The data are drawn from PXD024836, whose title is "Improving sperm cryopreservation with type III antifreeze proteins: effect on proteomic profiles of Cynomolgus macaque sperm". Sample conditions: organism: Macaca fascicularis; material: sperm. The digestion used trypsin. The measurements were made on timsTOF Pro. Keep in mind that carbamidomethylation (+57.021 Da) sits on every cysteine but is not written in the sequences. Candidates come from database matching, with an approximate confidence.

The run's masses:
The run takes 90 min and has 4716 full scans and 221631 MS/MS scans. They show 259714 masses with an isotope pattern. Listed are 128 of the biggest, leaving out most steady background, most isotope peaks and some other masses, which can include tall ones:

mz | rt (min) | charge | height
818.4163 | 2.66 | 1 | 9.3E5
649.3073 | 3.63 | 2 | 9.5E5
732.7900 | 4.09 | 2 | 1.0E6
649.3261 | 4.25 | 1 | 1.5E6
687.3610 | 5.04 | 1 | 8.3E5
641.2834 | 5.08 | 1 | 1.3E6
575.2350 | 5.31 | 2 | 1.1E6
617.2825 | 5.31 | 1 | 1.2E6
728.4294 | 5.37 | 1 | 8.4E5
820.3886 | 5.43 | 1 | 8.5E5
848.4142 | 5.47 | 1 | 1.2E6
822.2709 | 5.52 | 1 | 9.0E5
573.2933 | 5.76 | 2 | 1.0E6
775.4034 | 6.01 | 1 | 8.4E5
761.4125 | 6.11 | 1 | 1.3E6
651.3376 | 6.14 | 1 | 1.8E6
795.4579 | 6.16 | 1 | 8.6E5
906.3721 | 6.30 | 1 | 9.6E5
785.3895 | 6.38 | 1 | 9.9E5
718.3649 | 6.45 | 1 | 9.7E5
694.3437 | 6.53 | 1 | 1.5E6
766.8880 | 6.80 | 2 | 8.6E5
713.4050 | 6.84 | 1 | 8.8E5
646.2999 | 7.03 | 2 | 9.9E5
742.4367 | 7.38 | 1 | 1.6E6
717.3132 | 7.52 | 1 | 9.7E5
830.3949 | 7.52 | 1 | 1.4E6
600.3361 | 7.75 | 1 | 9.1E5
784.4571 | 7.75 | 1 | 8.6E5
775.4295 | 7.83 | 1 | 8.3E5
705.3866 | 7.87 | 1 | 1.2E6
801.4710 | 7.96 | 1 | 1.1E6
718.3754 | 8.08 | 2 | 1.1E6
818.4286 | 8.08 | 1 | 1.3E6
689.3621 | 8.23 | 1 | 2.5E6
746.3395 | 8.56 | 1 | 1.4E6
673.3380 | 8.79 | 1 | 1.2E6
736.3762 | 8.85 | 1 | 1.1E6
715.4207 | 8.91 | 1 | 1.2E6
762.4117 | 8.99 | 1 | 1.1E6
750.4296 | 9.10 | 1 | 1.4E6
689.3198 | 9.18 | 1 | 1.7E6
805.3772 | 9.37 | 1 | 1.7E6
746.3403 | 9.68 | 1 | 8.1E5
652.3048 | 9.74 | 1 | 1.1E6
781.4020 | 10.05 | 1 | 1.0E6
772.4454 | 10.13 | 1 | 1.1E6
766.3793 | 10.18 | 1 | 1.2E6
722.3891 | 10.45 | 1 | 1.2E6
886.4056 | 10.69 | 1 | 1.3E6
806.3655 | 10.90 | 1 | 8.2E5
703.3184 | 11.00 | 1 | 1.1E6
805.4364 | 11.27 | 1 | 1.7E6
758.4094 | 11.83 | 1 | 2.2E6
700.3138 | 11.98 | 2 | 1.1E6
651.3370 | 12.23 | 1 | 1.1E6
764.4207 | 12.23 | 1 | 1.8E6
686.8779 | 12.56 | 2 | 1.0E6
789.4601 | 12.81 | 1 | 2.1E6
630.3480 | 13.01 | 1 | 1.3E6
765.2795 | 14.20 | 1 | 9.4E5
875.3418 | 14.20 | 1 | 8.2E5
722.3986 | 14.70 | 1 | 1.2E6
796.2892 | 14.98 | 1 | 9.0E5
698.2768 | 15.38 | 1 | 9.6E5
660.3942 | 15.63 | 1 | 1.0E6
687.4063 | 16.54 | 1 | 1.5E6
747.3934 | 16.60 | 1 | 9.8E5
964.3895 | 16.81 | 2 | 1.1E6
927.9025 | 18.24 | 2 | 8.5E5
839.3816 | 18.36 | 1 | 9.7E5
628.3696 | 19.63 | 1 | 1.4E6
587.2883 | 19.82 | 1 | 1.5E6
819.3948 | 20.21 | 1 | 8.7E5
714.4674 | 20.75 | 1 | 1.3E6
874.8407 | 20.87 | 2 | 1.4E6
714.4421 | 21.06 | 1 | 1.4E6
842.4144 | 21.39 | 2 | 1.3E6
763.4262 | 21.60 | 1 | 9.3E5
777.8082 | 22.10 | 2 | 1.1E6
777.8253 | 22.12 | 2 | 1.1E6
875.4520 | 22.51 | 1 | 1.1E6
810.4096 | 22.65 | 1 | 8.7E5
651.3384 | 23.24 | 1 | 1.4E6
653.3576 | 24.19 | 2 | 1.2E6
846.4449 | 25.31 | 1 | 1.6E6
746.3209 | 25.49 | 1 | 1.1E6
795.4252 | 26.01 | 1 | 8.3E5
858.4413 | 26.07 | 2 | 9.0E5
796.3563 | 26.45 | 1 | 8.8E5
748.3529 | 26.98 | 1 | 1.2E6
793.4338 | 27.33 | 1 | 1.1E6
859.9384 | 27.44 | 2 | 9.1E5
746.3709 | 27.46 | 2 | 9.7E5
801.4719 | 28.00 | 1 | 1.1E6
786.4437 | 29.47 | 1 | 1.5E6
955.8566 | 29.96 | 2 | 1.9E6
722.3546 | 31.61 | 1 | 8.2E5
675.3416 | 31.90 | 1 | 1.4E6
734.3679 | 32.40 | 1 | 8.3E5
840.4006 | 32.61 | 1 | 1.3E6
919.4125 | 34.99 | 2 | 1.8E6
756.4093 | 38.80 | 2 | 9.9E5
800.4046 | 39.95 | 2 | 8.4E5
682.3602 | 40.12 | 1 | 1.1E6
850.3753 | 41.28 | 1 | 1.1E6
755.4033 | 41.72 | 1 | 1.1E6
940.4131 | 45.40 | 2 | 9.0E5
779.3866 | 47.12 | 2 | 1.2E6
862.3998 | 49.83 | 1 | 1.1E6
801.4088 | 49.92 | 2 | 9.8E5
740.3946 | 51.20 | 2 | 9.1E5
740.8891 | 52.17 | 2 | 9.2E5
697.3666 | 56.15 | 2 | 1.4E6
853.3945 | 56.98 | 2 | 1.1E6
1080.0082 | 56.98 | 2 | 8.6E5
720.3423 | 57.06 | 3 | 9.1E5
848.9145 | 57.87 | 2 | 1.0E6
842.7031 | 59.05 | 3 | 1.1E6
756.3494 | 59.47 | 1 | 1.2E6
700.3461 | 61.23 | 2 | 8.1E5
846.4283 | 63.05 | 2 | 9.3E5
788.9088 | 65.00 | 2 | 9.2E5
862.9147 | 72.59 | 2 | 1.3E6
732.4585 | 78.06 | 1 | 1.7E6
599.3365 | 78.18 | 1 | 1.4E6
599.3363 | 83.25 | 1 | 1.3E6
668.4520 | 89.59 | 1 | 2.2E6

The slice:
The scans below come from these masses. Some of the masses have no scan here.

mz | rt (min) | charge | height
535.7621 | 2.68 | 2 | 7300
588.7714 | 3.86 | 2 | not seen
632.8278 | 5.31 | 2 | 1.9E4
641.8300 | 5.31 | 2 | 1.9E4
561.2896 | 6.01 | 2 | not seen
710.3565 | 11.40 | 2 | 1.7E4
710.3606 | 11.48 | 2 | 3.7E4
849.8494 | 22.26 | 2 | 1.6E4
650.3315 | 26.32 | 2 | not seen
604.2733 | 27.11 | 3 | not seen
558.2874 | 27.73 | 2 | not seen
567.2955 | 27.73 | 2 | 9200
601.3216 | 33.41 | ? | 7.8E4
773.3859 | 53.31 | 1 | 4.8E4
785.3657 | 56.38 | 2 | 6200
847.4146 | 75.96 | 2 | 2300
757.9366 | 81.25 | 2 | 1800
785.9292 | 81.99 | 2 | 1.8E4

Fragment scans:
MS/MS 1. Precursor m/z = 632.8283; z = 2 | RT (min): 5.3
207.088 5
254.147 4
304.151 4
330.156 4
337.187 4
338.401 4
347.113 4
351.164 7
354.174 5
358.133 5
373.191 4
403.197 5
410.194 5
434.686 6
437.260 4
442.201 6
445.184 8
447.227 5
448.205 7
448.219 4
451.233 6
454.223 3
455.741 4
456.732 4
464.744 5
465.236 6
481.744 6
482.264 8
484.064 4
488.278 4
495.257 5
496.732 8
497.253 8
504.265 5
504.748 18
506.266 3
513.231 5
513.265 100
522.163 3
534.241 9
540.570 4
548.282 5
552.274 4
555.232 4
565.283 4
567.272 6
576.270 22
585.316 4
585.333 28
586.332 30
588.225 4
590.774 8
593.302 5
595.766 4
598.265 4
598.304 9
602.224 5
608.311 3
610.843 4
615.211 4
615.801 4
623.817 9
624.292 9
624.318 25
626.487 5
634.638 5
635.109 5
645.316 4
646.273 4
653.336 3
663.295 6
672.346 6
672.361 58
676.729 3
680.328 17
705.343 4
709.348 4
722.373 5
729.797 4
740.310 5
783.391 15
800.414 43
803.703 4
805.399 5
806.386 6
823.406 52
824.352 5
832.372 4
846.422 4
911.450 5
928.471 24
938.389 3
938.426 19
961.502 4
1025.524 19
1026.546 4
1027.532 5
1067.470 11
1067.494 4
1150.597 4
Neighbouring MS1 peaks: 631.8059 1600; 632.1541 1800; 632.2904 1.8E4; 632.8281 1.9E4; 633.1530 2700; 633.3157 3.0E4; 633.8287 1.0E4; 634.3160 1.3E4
Interpreted peaks: 337.19 = b3 | 354.17 = int(PQQ) | 447.23 = b4-H2O | 448.22 = b4-NH3 | 455.74 = y8-H2O(2+) | 464.74 = y8(2+) | 465.24 = b4 | 482.26 = int(KPQQ) | 488.28 = y4 | 504.27 = y9-H2O(2+) | 504.75 = y9-NH3(2+) | 513.27 = y9(2+) | 576.27 = b5-NH3 | 585.33 = y5 | 593.30 = b5 | 623.82 = parent-H2O(2+) | 624.32 = parent-NH3(2+) | 663.30 = b6-NH3 | 672.36 = y6 | 680.33 = b6 | 783.39 = y7-NH3 | 800.41 = y7 | 911.45 = y8-NH3 | 928.47 = y8 | 961.50 = b9 | 1025.52 = y9
First choice: [-18.0106]-EKPQQSPAIER
Match probability: 70%

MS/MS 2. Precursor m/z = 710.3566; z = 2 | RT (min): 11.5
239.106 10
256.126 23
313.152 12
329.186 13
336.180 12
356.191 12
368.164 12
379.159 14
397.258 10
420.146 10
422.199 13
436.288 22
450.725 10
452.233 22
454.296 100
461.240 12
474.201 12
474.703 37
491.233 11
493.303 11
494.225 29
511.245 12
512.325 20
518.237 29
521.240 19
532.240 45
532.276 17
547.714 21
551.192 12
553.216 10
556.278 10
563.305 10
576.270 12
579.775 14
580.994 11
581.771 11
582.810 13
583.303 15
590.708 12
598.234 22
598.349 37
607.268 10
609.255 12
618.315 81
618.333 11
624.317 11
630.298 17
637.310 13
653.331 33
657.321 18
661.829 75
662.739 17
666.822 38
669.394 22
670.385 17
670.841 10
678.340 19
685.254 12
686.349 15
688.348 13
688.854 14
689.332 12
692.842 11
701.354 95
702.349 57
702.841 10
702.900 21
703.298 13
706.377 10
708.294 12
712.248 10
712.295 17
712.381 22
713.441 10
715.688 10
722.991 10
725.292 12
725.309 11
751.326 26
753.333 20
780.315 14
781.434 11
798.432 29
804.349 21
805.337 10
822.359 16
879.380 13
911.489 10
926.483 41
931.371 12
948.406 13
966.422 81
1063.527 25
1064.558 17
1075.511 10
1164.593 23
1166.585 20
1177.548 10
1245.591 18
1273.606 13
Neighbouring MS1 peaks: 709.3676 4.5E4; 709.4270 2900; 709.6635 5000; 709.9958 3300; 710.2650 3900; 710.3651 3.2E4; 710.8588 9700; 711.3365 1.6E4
Interpreted peaks: 256.13 = b3 | 436.29 = y4-H2O | 454.30 = y4 | 474.70 = b10-H2O(2+) | 494.23 = b5 | 532.24 = b11(2+) | 532.28 = y10(2+) | 582.81 = y11(2+) | 598.35 = y6 | 618.32 = y12(2+) | 637.31 = b13(2+) | 653.33 = y13-NH3(2+) | 661.83 = y13(2+) | 669.39 = y7 | 701.35 = parent-H2O(2+) | 751.33 = b7 | 798.43 = y8 | 804.35 = b8-H2O | 805.34 = b8-NH3 | 822.36 = b8 | 926.48 = y9 | 948.41 = b10-H2O | 966.42 = b10 | 1063.53 = y10 | 1164.59 = y11 | 1273.61 = b13
First choice: PSATHQEASGPPLK
Match probability: 99%

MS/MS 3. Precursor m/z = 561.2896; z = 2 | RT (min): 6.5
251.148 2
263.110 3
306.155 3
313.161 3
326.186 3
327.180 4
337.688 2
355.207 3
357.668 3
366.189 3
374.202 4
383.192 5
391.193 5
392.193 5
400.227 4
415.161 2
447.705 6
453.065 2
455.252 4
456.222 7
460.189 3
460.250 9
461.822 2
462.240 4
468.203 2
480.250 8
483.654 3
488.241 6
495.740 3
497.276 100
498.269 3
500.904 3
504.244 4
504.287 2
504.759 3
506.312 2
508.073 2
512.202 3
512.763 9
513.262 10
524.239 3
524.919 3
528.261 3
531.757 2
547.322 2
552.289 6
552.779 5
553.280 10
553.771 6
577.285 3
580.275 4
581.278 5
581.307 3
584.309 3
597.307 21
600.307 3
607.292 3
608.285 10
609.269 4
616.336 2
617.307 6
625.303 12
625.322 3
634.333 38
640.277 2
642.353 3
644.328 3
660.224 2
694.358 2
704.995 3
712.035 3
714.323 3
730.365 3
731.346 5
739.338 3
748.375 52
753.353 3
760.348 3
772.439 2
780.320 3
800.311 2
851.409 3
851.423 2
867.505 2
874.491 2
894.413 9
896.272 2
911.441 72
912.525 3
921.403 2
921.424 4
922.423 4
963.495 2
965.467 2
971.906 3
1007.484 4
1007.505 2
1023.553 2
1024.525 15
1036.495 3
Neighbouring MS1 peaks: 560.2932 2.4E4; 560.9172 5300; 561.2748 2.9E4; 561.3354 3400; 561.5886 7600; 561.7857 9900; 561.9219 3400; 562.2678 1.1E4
Interpreted peaks: 306.16 = int(HPA) | 374.20 = b3 | 391.19 = int(LYN) | 400.23 = y4 | 447.71 = y8-NH3(2+) | 456.22 = y8(2+) | 460.25 = a4 | 480.25 = y5-NH3 | 488.24 = b4 | 497.28 = y5 | 504.24 = y9-NH3(2+) | 512.76 = y9(2+) | 513.26 = y9(2+) isotope | 552.29 = parent-H2O(2+) | 552.78 = parent-NH3(2+) | 597.31 = a5 | 607.29 = b5-H2O | 608.29 = b5-NH3 | 617.31 = y6-NH3 | 625.30 = b5 | 634.33 = y6 | 731.35 = y7-NH3 | 748.38 = y7 | 894.41 = y8-NH3 | 911.44 = y8 | 1007.51 = y9-NH3 | 1024.53 = y9
First choice: PLYNHPAGPR
Match probability: 99%

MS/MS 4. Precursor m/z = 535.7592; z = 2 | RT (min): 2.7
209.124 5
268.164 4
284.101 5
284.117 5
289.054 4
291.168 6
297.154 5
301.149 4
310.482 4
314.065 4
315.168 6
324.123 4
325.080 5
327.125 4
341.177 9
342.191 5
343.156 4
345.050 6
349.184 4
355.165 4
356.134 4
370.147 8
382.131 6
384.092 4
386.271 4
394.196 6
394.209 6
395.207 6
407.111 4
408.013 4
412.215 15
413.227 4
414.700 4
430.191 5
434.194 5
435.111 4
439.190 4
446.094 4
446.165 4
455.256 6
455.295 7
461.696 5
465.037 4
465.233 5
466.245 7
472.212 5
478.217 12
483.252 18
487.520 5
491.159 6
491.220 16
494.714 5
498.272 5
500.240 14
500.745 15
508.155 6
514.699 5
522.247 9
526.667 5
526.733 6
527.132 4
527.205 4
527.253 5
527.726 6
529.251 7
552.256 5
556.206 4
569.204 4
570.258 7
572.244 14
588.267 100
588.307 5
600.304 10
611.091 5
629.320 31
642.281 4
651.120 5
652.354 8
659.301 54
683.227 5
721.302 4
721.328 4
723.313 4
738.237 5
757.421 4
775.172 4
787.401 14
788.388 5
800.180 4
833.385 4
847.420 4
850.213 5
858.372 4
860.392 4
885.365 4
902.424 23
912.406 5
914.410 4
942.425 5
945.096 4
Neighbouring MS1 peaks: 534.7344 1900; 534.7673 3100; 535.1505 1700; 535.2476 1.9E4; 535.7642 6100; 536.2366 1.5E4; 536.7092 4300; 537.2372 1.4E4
Interpreted peaks: 284.12 = b3 | 341.18 = int(PDK) | 394.21 = y8(2+) | 412.22 = b4 | 434.19 = y4 | 455.26 = a5 | 465.23 = b5-H2O | 483.25 = b5 | 491.22 = y5 | 500.24 = y10(2+) | 500.75 = y10(2+) isotope | 527.25 = parent-NH3(2+) | 570.26 = y6-H2O | 588.27 = y6 | 642.28 = y7-NH3 | 659.30 = y7 | 787.40 = y8 | 902.42 = y9
First choice: APDKAPGSGDR
Match probability: 99%

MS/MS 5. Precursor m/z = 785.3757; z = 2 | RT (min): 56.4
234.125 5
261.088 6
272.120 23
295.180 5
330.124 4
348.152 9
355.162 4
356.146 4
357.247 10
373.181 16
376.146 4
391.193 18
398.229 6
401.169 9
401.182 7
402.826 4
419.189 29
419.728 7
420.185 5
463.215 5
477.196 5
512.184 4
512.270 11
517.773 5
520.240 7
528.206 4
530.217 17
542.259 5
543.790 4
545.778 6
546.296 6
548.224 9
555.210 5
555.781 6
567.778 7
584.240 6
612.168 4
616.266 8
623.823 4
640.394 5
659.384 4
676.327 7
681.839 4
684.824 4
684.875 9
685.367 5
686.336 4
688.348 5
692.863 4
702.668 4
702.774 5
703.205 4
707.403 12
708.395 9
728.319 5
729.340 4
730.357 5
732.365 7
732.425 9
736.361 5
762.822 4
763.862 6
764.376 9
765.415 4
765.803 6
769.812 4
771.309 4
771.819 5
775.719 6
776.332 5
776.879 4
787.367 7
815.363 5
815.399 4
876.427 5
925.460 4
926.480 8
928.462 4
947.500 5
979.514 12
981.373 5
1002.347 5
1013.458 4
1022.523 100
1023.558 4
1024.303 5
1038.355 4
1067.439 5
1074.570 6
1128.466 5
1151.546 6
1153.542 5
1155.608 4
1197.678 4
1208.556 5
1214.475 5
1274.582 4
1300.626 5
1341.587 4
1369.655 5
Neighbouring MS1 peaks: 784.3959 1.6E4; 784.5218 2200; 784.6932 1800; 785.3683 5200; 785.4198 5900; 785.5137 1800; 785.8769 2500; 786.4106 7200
Interpreted peaks: 272.12 = b3 | 348.15 = int(AFE) | 391.19 = a4 | 401.18 = b4-H2O | 419.19 = b4 | 419.73 = y6(2+) | 530.22 = b5-H2O | 548.22 = b5 | 567.78 = y9-NH3(2+) | 616.27 = int(PSMEK[+43.0058]) | 676.33 = y11-H2O(2+) | 707.40 = y5 | 776.88 = parent-NH3(2+) | 925.46 = y7 | 1022.52 = y8 | 1151.55 = y9 | 1369.66 = y11
First choice: EAAFEPSMEK[+43.0058]IFK
Match probability: 80%
Competing matches: EAAFEPSMEKIFK[+43.0058] 10%
Positional isomers that this scan does not fully resolve.

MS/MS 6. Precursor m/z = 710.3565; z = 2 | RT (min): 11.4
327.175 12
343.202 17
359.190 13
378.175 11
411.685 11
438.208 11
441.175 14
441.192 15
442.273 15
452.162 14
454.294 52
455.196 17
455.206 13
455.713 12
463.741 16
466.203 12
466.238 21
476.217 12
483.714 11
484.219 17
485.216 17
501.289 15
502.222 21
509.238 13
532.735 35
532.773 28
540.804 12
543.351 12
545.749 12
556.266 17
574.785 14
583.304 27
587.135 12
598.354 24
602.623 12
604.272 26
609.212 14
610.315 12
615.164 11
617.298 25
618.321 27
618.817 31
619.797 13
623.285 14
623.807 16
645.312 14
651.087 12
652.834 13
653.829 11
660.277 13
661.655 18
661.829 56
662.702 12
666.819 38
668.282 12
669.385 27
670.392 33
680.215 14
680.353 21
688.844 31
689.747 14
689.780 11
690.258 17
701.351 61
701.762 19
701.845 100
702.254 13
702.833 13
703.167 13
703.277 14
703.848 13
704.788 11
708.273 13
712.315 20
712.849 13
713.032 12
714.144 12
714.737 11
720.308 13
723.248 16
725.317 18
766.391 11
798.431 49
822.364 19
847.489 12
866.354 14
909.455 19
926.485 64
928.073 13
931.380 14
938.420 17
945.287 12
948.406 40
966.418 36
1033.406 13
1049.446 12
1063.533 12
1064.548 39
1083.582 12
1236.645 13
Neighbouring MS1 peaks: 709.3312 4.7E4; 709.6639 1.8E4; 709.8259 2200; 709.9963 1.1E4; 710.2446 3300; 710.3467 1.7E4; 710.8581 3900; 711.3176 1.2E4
Same precursor as scan 2 and at about the same time. The peaks in common include scan 2's y4, y6, y7, y8, y9, y10, y12(2+) and y13(2+).
Interpreted peaks: 411.69 = b8(2+) | 438.21 = int(ATHQ) | 454.29 = y4 | 455.21 = b9(2+) | 463.74 = y9(2+) | 466.20 = int(HQEA) | 476.22 = b5-H2O | 483.71 = b10(2+) | 598.35 = y6 | 604.27 = b6-H2O | 618.32 = y12(2+) | 618.82 = y12(2+) isotope | 652.83 = y13-H2O(2+) | 661.83 = y13(2+) | 669.39 = y7 | 701.35 = parent-H2O(2+) | 701.85 = parent-NH3(2+) | 798.43 = y8 | 822.36 = b8 | 909.46 = y9-NH3 | 926.49 = y9 | 938.42 = a10 | 948.41 = b10-H2O | 966.42 = b10 | 1063.53 = y10
First choice: PSATHQEASGPPLK
Match probability: 99%

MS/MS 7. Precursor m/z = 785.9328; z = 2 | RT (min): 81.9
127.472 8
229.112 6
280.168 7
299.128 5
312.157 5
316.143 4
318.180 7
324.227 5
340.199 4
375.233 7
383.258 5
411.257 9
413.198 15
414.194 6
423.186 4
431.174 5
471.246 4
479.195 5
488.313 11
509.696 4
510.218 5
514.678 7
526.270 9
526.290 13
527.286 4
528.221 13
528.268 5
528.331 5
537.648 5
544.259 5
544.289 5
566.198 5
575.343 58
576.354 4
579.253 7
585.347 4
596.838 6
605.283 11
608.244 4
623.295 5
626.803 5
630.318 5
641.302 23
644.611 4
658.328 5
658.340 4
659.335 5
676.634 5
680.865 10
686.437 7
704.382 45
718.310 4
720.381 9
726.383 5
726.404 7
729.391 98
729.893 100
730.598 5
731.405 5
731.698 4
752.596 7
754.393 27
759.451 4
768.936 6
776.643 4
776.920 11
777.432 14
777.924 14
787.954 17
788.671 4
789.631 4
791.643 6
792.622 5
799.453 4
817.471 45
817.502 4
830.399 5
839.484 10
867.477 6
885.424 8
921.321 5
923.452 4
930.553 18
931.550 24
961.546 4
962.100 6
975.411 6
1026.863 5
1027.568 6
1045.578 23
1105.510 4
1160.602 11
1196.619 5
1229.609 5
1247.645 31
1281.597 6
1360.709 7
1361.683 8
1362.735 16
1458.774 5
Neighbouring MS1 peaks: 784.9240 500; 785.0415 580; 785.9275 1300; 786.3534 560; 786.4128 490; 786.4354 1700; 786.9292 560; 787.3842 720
Interpreted peaks: 324.23 = b3 | 375.23 = y3 | 411.26 = b4 | 413.20 = int(PLSD) | 431.17 = int(LSDD) | 488.31 = y4 | 526.29 = b5 | 575.34 = y5 | 623.30 = b6-H2O | 641.30 = b6 | 680.87 = y12(2+) | 704.38 = y6 | 720.38 = y13-H2O(2+) | 729.39 = y13(2+) | 729.89 = y13(2+) isotope | 754.39 = b7 | 776.92 = parent-H2O(2+) | 777.43 = parent-NH3(2+) | 799.45 = y7-H2O | 817.47 = y7 | 839.48 = a8 | 867.48 = b8 | 930.55 = y8 | 1027.57 = y9-H2O | 1045.58 = y9 | 1160.60 = y10 | 1196.62 = b11 | 1229.61 = y11-H2O | 1247.65 = y11 | 1360.71 = y12
First choice: LPLSDDLLESLLSR
Match probability: 99%

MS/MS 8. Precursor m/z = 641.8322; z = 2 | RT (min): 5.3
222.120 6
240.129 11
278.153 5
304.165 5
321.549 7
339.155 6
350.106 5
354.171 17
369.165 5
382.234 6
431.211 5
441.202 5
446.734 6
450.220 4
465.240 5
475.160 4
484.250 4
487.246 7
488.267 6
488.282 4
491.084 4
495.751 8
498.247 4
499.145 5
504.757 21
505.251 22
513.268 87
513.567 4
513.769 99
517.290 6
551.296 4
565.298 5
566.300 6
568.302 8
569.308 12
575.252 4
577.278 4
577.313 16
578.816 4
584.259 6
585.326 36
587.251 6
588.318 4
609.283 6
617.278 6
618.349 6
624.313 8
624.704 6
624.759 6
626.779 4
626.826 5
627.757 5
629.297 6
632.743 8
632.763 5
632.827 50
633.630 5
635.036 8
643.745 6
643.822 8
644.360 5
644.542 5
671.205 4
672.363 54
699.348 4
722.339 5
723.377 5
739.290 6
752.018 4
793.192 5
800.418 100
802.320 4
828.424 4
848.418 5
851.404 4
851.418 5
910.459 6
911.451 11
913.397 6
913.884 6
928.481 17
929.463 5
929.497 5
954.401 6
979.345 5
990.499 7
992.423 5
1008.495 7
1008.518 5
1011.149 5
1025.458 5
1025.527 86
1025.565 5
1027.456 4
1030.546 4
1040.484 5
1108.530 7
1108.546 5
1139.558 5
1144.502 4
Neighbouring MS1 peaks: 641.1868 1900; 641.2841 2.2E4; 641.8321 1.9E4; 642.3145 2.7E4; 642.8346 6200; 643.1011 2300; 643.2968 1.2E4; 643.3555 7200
Interpreted peaks: 240.13 = b2-H2O | 304.17 = y2 | 354.17 = int(PQQ) | 441.20 = int(PQQS) | 465.24 = b4-H2O | 488.28 = y4 | 504.76 = y9-NH3(2+) | 513.27 = y9(2+) | 513.77 = y9(2+) isotope | 568.30 = y5-NH3 | 577.31 = y10(2+) | 585.33 = y5 | 632.83 = parent-H2O(2+) | 672.36 = y6 | 800.42 = y7 | 848.42 = b8-H2O | 910.46 = y8-H2O | 911.45 = y8-NH3 | 928.48 = y8 | 1008.52 = y9-NH3 | 1025.53 = y9 | 1108.55 = b10
First choice: EKPQQSPAIER
Match probability: 99%

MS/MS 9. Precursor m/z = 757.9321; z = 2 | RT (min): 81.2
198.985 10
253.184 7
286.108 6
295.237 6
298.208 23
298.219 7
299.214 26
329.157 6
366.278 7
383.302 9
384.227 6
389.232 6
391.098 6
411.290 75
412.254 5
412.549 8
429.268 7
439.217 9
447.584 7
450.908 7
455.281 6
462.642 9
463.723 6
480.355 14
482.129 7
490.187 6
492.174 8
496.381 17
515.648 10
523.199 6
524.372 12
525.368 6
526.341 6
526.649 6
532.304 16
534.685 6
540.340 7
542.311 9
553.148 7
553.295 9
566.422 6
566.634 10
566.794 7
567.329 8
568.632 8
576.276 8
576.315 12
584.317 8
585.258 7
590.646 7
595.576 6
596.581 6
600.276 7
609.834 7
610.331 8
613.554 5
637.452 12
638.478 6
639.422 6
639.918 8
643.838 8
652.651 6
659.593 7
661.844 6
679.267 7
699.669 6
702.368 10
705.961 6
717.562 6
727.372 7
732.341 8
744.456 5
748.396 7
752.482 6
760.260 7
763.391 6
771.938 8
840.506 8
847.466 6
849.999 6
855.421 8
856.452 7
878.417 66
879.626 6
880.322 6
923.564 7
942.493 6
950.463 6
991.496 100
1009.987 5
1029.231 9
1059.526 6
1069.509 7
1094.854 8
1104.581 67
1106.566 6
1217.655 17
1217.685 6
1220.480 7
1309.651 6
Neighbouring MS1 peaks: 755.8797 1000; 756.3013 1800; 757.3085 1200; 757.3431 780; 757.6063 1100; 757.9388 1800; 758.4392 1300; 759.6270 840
Interpreted peaks: 298.21 = b3 | 389.23 = y3 | 411.29 = b4 | 455.28 = int(LLLD) | 490.19 = int(DSTW) | 496.38 = a5 | 524.37 = b5 | 637.45 = b6 | 752.48 = b7 | 763.39 = y6 | 878.42 = y7 | 991.50 = y8 | 1104.58 = y9 | 1217.69 = y10
First choice: LALLLLDSTWLEK
Match probability: 99%

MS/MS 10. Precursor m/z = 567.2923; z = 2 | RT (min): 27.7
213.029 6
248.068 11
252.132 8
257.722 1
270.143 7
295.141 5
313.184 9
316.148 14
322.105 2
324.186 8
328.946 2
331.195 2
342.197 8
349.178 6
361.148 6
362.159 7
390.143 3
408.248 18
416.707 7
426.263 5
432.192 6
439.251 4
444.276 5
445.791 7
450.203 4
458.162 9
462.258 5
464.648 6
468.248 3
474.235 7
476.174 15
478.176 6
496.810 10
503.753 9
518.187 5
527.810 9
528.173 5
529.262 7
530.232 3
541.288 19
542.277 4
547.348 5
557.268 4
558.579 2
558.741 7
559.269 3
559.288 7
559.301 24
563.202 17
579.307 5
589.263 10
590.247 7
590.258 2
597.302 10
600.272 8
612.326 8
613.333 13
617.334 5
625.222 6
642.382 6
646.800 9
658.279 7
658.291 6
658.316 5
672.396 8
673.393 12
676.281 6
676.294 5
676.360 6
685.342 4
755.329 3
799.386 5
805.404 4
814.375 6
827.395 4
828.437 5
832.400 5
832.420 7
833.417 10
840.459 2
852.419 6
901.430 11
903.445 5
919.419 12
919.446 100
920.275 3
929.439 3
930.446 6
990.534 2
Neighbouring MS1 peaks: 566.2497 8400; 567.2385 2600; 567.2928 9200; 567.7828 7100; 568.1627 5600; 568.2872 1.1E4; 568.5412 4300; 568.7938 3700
Interpreted peaks: 313.18 = y3-H2O | 316.15 = int(DLS) | 331.20 = y3 | 342.20 = int(IDL) | 361.15 = int(LSC) | 416.71 = y7(2+) | 426.26 = y4-H2O | 444.28 = y4 | 474.24 = int(LSCI) | 476.17 = int(SCID) | 541.29 = y5-H2O | 542.28 = y5-NH3 | 557.27 = b5-H2O | 559.30 = y5 | 672.40 = y6 | 832.42 = y7 | 901.43 = y8-H2O | 919.45 = y8
First choice: TLSCIDLSPK
Match probability: 99%

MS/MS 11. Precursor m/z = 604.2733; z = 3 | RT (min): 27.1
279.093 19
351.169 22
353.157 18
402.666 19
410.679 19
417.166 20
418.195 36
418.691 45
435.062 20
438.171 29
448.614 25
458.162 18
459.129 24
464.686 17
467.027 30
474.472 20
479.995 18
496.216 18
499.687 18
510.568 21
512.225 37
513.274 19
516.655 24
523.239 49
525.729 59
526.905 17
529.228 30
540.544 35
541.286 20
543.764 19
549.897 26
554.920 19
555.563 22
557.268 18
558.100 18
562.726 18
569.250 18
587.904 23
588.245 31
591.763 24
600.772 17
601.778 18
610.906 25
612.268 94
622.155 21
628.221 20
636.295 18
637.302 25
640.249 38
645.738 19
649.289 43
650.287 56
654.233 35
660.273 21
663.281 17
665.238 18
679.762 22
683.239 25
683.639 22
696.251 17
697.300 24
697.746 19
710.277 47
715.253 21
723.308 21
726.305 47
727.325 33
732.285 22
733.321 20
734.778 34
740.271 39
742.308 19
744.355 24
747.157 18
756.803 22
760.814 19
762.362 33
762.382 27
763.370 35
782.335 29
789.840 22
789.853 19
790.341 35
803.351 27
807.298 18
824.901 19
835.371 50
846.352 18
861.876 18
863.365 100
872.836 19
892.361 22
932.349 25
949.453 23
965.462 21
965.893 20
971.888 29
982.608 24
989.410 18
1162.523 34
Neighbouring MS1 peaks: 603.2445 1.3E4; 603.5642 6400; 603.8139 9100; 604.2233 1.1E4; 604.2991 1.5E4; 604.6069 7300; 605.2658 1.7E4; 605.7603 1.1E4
Interpreted peaks: 512.23 = y4 | 591.76 = y9-NH3(2+) | 612.27 = b6 | 649.29 = y5 | 650.29 = b11(2+) | 697.30 = y11-H2O(2+) | 723.31 = b12-NH3(2+) | 726.31 = b7 | 744.36 = y6-H2O | 762.38 = y6 | 835.37 = a8 | 846.35 = b8-NH3 | 861.88 = y14-NH3(2+) | 863.37 = b8 | 1162.52 = b10
First choice: AGDRPDNHWLHYDSK
Match probability: 90%

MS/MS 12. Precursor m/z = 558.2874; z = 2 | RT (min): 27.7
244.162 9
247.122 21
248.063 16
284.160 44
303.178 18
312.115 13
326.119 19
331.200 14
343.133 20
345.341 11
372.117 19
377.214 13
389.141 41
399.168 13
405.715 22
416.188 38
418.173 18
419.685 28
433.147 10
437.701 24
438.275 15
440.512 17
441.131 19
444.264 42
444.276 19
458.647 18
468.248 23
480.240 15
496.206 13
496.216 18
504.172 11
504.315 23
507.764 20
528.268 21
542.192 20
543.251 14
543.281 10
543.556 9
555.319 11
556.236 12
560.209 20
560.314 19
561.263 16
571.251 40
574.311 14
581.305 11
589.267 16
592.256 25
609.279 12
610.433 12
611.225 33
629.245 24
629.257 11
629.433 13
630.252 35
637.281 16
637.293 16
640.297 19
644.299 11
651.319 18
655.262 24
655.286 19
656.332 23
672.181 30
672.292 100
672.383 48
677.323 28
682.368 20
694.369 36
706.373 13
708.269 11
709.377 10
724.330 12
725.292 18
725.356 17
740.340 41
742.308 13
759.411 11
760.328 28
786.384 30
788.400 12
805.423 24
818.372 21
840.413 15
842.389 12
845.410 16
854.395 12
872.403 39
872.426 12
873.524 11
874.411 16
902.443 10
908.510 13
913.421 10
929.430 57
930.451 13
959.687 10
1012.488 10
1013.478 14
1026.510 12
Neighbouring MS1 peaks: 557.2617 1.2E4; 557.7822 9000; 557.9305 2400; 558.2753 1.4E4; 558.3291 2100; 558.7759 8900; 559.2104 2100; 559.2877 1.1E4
Interpreted peaks: 244.16 = y2 | 284.16 = b3 | 331.20 = y3 | 444.28 = y4 | 507.76 = y9(2+) | 644.30 = a6 | 672.29 = b6 | 672.38 = y6 | 854.40 = b8-H2O | 872.43 = b8
First choice: TLS[-18.0106]CIDLSPK
Match probability: 25%
Competing matches: T[-18.0106]LSCIDLSPK 15%
Positional isomers that this scan does not fully resolve.

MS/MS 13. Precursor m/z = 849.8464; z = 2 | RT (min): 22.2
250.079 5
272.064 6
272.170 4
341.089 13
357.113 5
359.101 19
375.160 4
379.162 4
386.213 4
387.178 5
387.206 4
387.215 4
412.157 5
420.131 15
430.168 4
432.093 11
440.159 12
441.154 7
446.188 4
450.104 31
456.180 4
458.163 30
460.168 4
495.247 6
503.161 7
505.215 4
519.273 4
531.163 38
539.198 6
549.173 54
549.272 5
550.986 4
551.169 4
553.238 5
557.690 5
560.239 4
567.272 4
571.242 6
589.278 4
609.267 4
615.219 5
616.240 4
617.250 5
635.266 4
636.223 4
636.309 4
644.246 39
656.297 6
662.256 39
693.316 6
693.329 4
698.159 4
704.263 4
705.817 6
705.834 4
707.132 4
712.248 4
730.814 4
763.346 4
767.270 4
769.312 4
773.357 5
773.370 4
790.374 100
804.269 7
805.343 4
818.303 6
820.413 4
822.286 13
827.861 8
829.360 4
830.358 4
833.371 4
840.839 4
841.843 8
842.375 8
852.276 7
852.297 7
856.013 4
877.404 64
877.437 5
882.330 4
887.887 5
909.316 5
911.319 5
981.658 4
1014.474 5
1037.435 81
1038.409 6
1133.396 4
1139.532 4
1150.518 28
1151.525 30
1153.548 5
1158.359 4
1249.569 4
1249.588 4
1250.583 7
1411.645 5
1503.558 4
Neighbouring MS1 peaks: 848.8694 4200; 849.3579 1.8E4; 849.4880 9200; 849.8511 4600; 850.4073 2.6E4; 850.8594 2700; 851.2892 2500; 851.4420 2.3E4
Interpreted peaks: 272.06 = b2-H2O | 272.17 = y2 | 375.16 = int(YNP) | 386.21 = y3 | 387.18 = y7-NH3(2+) | 420.13 = int(CCV) | 432.09 = b3-H2O | 450.10 = b3 | 531.16 = b4-H2O | 549.17 = b4 | 549.27 = y4 | 636.31 = y5 | 644.25 = b5-H2O | 662.26 = b5 | 693.33 = y6 | 773.36 = y7-NH3 | 790.37 = y7 | 804.27 = b6-H2O | 822.29 = b6 | 840.84 = parent-H2O(2+) | 877.40 = y8 | 909.32 = b7 | 1037.44 = y9 | 1150.52 = y10 | 1151.53 = y10 isotope | 1249.59 = y11
First choice: ECCVICSPGSYNPR
Match probability: 99%

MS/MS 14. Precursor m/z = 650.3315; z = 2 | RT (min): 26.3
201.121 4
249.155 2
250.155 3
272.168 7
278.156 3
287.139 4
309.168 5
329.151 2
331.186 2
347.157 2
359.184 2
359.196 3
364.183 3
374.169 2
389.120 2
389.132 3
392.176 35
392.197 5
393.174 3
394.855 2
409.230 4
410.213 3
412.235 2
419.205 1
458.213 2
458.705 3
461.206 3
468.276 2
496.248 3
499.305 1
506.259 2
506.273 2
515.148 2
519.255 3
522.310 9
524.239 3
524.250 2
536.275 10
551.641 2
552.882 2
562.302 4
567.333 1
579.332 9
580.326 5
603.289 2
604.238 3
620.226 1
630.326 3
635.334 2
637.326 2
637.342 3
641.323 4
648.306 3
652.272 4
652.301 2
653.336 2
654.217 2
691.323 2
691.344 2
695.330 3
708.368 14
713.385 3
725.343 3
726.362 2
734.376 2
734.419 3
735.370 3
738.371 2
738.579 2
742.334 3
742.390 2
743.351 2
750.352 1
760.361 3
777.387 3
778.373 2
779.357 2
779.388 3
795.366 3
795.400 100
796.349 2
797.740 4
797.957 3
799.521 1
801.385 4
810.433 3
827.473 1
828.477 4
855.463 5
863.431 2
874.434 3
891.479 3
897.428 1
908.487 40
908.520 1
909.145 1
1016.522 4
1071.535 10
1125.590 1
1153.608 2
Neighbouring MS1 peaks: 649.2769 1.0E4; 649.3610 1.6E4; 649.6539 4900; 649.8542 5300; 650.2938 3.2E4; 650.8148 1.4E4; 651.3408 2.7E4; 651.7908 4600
Interpreted peaks: 201.12 = a2 | 272.17 = y2 | 364.18 = a3 | 374.17 = b3-H2O | 392.18 = b3 | 392.20 = y3-NH3 | 409.23 = y3 | 522.31 = y4 | 536.28 = y9(2+) | 562.30 = y5-NH3 | 579.33 = y5 | 641.32 = parent-H2O(2+) | 691.34 = y6-NH3 | 708.37 = y6 | 777.39 = y7-H2O | 778.37 = y7-NH3 | 795.40 = y7 | 908.49 = y8 | 1071.54 = y9
First choice: DLYISEGLHPR
Match probability: 99%

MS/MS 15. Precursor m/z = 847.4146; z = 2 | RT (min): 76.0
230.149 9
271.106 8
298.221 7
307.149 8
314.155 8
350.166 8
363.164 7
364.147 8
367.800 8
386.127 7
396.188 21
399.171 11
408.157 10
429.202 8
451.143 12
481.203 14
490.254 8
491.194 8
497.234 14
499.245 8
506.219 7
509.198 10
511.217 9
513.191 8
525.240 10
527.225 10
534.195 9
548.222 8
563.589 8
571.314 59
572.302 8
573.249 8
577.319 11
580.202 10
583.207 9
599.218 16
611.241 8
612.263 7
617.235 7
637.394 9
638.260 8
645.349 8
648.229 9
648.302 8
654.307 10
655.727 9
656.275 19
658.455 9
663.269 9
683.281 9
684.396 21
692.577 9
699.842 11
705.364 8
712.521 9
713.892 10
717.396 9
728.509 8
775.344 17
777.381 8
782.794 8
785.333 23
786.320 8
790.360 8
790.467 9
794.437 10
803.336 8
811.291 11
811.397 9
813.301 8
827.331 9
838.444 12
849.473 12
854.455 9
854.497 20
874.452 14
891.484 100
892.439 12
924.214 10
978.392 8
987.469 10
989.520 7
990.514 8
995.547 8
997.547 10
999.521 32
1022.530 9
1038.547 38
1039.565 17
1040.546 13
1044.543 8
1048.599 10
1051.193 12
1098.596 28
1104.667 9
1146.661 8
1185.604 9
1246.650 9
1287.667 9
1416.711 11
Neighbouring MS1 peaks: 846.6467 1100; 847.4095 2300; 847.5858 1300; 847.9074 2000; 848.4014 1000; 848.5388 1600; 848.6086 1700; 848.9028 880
Interpreted peaks: 230.15 = y2-H2O | 396.19 = int(TFF) | 408.16 = b3 | 481.20 = a4 | 491.19 = b4-H2O | 509.20 = b4 | 638.26 = b5-H2O | 656.28 = b5 | 699.84 = y11-NH3(2+) | 775.34 = a6 | 785.33 = b6-H2O | 794.44 = y6 | 803.34 = b6 | 874.45 = y7-NH3 | 891.48 = y7 | 1038.55 = y8 | 1185.60 = y9
First choice: FMETFFPDFIK[+43.0058]TK
Match probability: 40%

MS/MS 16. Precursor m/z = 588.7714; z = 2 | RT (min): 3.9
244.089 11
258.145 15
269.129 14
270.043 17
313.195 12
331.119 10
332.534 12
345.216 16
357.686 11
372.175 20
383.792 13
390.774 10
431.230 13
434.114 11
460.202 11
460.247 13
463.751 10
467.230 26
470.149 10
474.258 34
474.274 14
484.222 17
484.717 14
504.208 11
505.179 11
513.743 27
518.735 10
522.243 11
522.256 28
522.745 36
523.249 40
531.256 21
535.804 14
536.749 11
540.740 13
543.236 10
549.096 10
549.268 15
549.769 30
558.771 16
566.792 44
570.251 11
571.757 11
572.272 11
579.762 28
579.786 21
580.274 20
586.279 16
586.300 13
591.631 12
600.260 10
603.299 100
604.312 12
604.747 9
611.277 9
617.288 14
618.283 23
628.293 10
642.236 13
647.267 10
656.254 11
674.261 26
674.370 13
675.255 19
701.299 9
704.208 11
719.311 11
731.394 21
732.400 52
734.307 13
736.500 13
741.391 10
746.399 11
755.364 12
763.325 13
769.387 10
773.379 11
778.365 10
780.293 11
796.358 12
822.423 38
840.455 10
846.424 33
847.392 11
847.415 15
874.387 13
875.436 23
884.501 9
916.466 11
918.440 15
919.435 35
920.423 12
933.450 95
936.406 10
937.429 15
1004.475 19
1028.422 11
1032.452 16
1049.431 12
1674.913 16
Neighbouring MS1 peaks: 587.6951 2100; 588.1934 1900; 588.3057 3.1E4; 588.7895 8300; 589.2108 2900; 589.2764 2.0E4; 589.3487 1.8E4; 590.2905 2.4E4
Interpreted peaks: 244.09 = b2 | 331.12 = b3 | 345.22 = y3 | 357.69 = y6-NH3(2+) | 467.23 = y8(2+) | 474.26 = y4 | 522.26 = y9-H2O(2+) | 522.75 = y9-NH3(2+) | 523.25 = y9-NH3(2+) isotope | 531.26 = y9(2+) | 579.76 = parent-H2O(2+) | 586.28 = y5-NH3 | 603.30 = y5 | 731.39 = y6 | 846.42 = y7 | 933.45 = y8
First choice: DQSDKEEGIR
Match probability: 99%

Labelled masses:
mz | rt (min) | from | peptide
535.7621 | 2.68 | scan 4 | APDKAPGSGDR
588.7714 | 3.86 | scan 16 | DQSDKEEGIR
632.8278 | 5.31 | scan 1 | [-18.0106]-EKPQQSPAIER (uncertain)
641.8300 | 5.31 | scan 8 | EKPQQSPAIER
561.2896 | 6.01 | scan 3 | PLYNHPAGPR
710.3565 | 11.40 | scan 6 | PSATHQEASGPPLK
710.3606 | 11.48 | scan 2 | PSATHQEASGPPLK
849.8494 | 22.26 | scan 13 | ECCVICSPGSYNPR
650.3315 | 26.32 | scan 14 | DLYISEGLHPR
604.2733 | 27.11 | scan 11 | AGDRPDNHWLHYDSK
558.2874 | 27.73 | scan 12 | TLS[-18.0106]CIDLSPK (only a guess)
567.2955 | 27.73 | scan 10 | TLSCIDLSPK
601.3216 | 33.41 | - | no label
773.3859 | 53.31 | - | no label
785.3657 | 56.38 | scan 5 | EAAFEPSMEK[+43.0058]IFK (site uncertain)
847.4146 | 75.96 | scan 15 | FMETFFPDFIK[+43.0058]TK (only a guess)
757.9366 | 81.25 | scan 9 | LALLLLDSTWLEK
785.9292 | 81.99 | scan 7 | LPLSDDLLESLLSR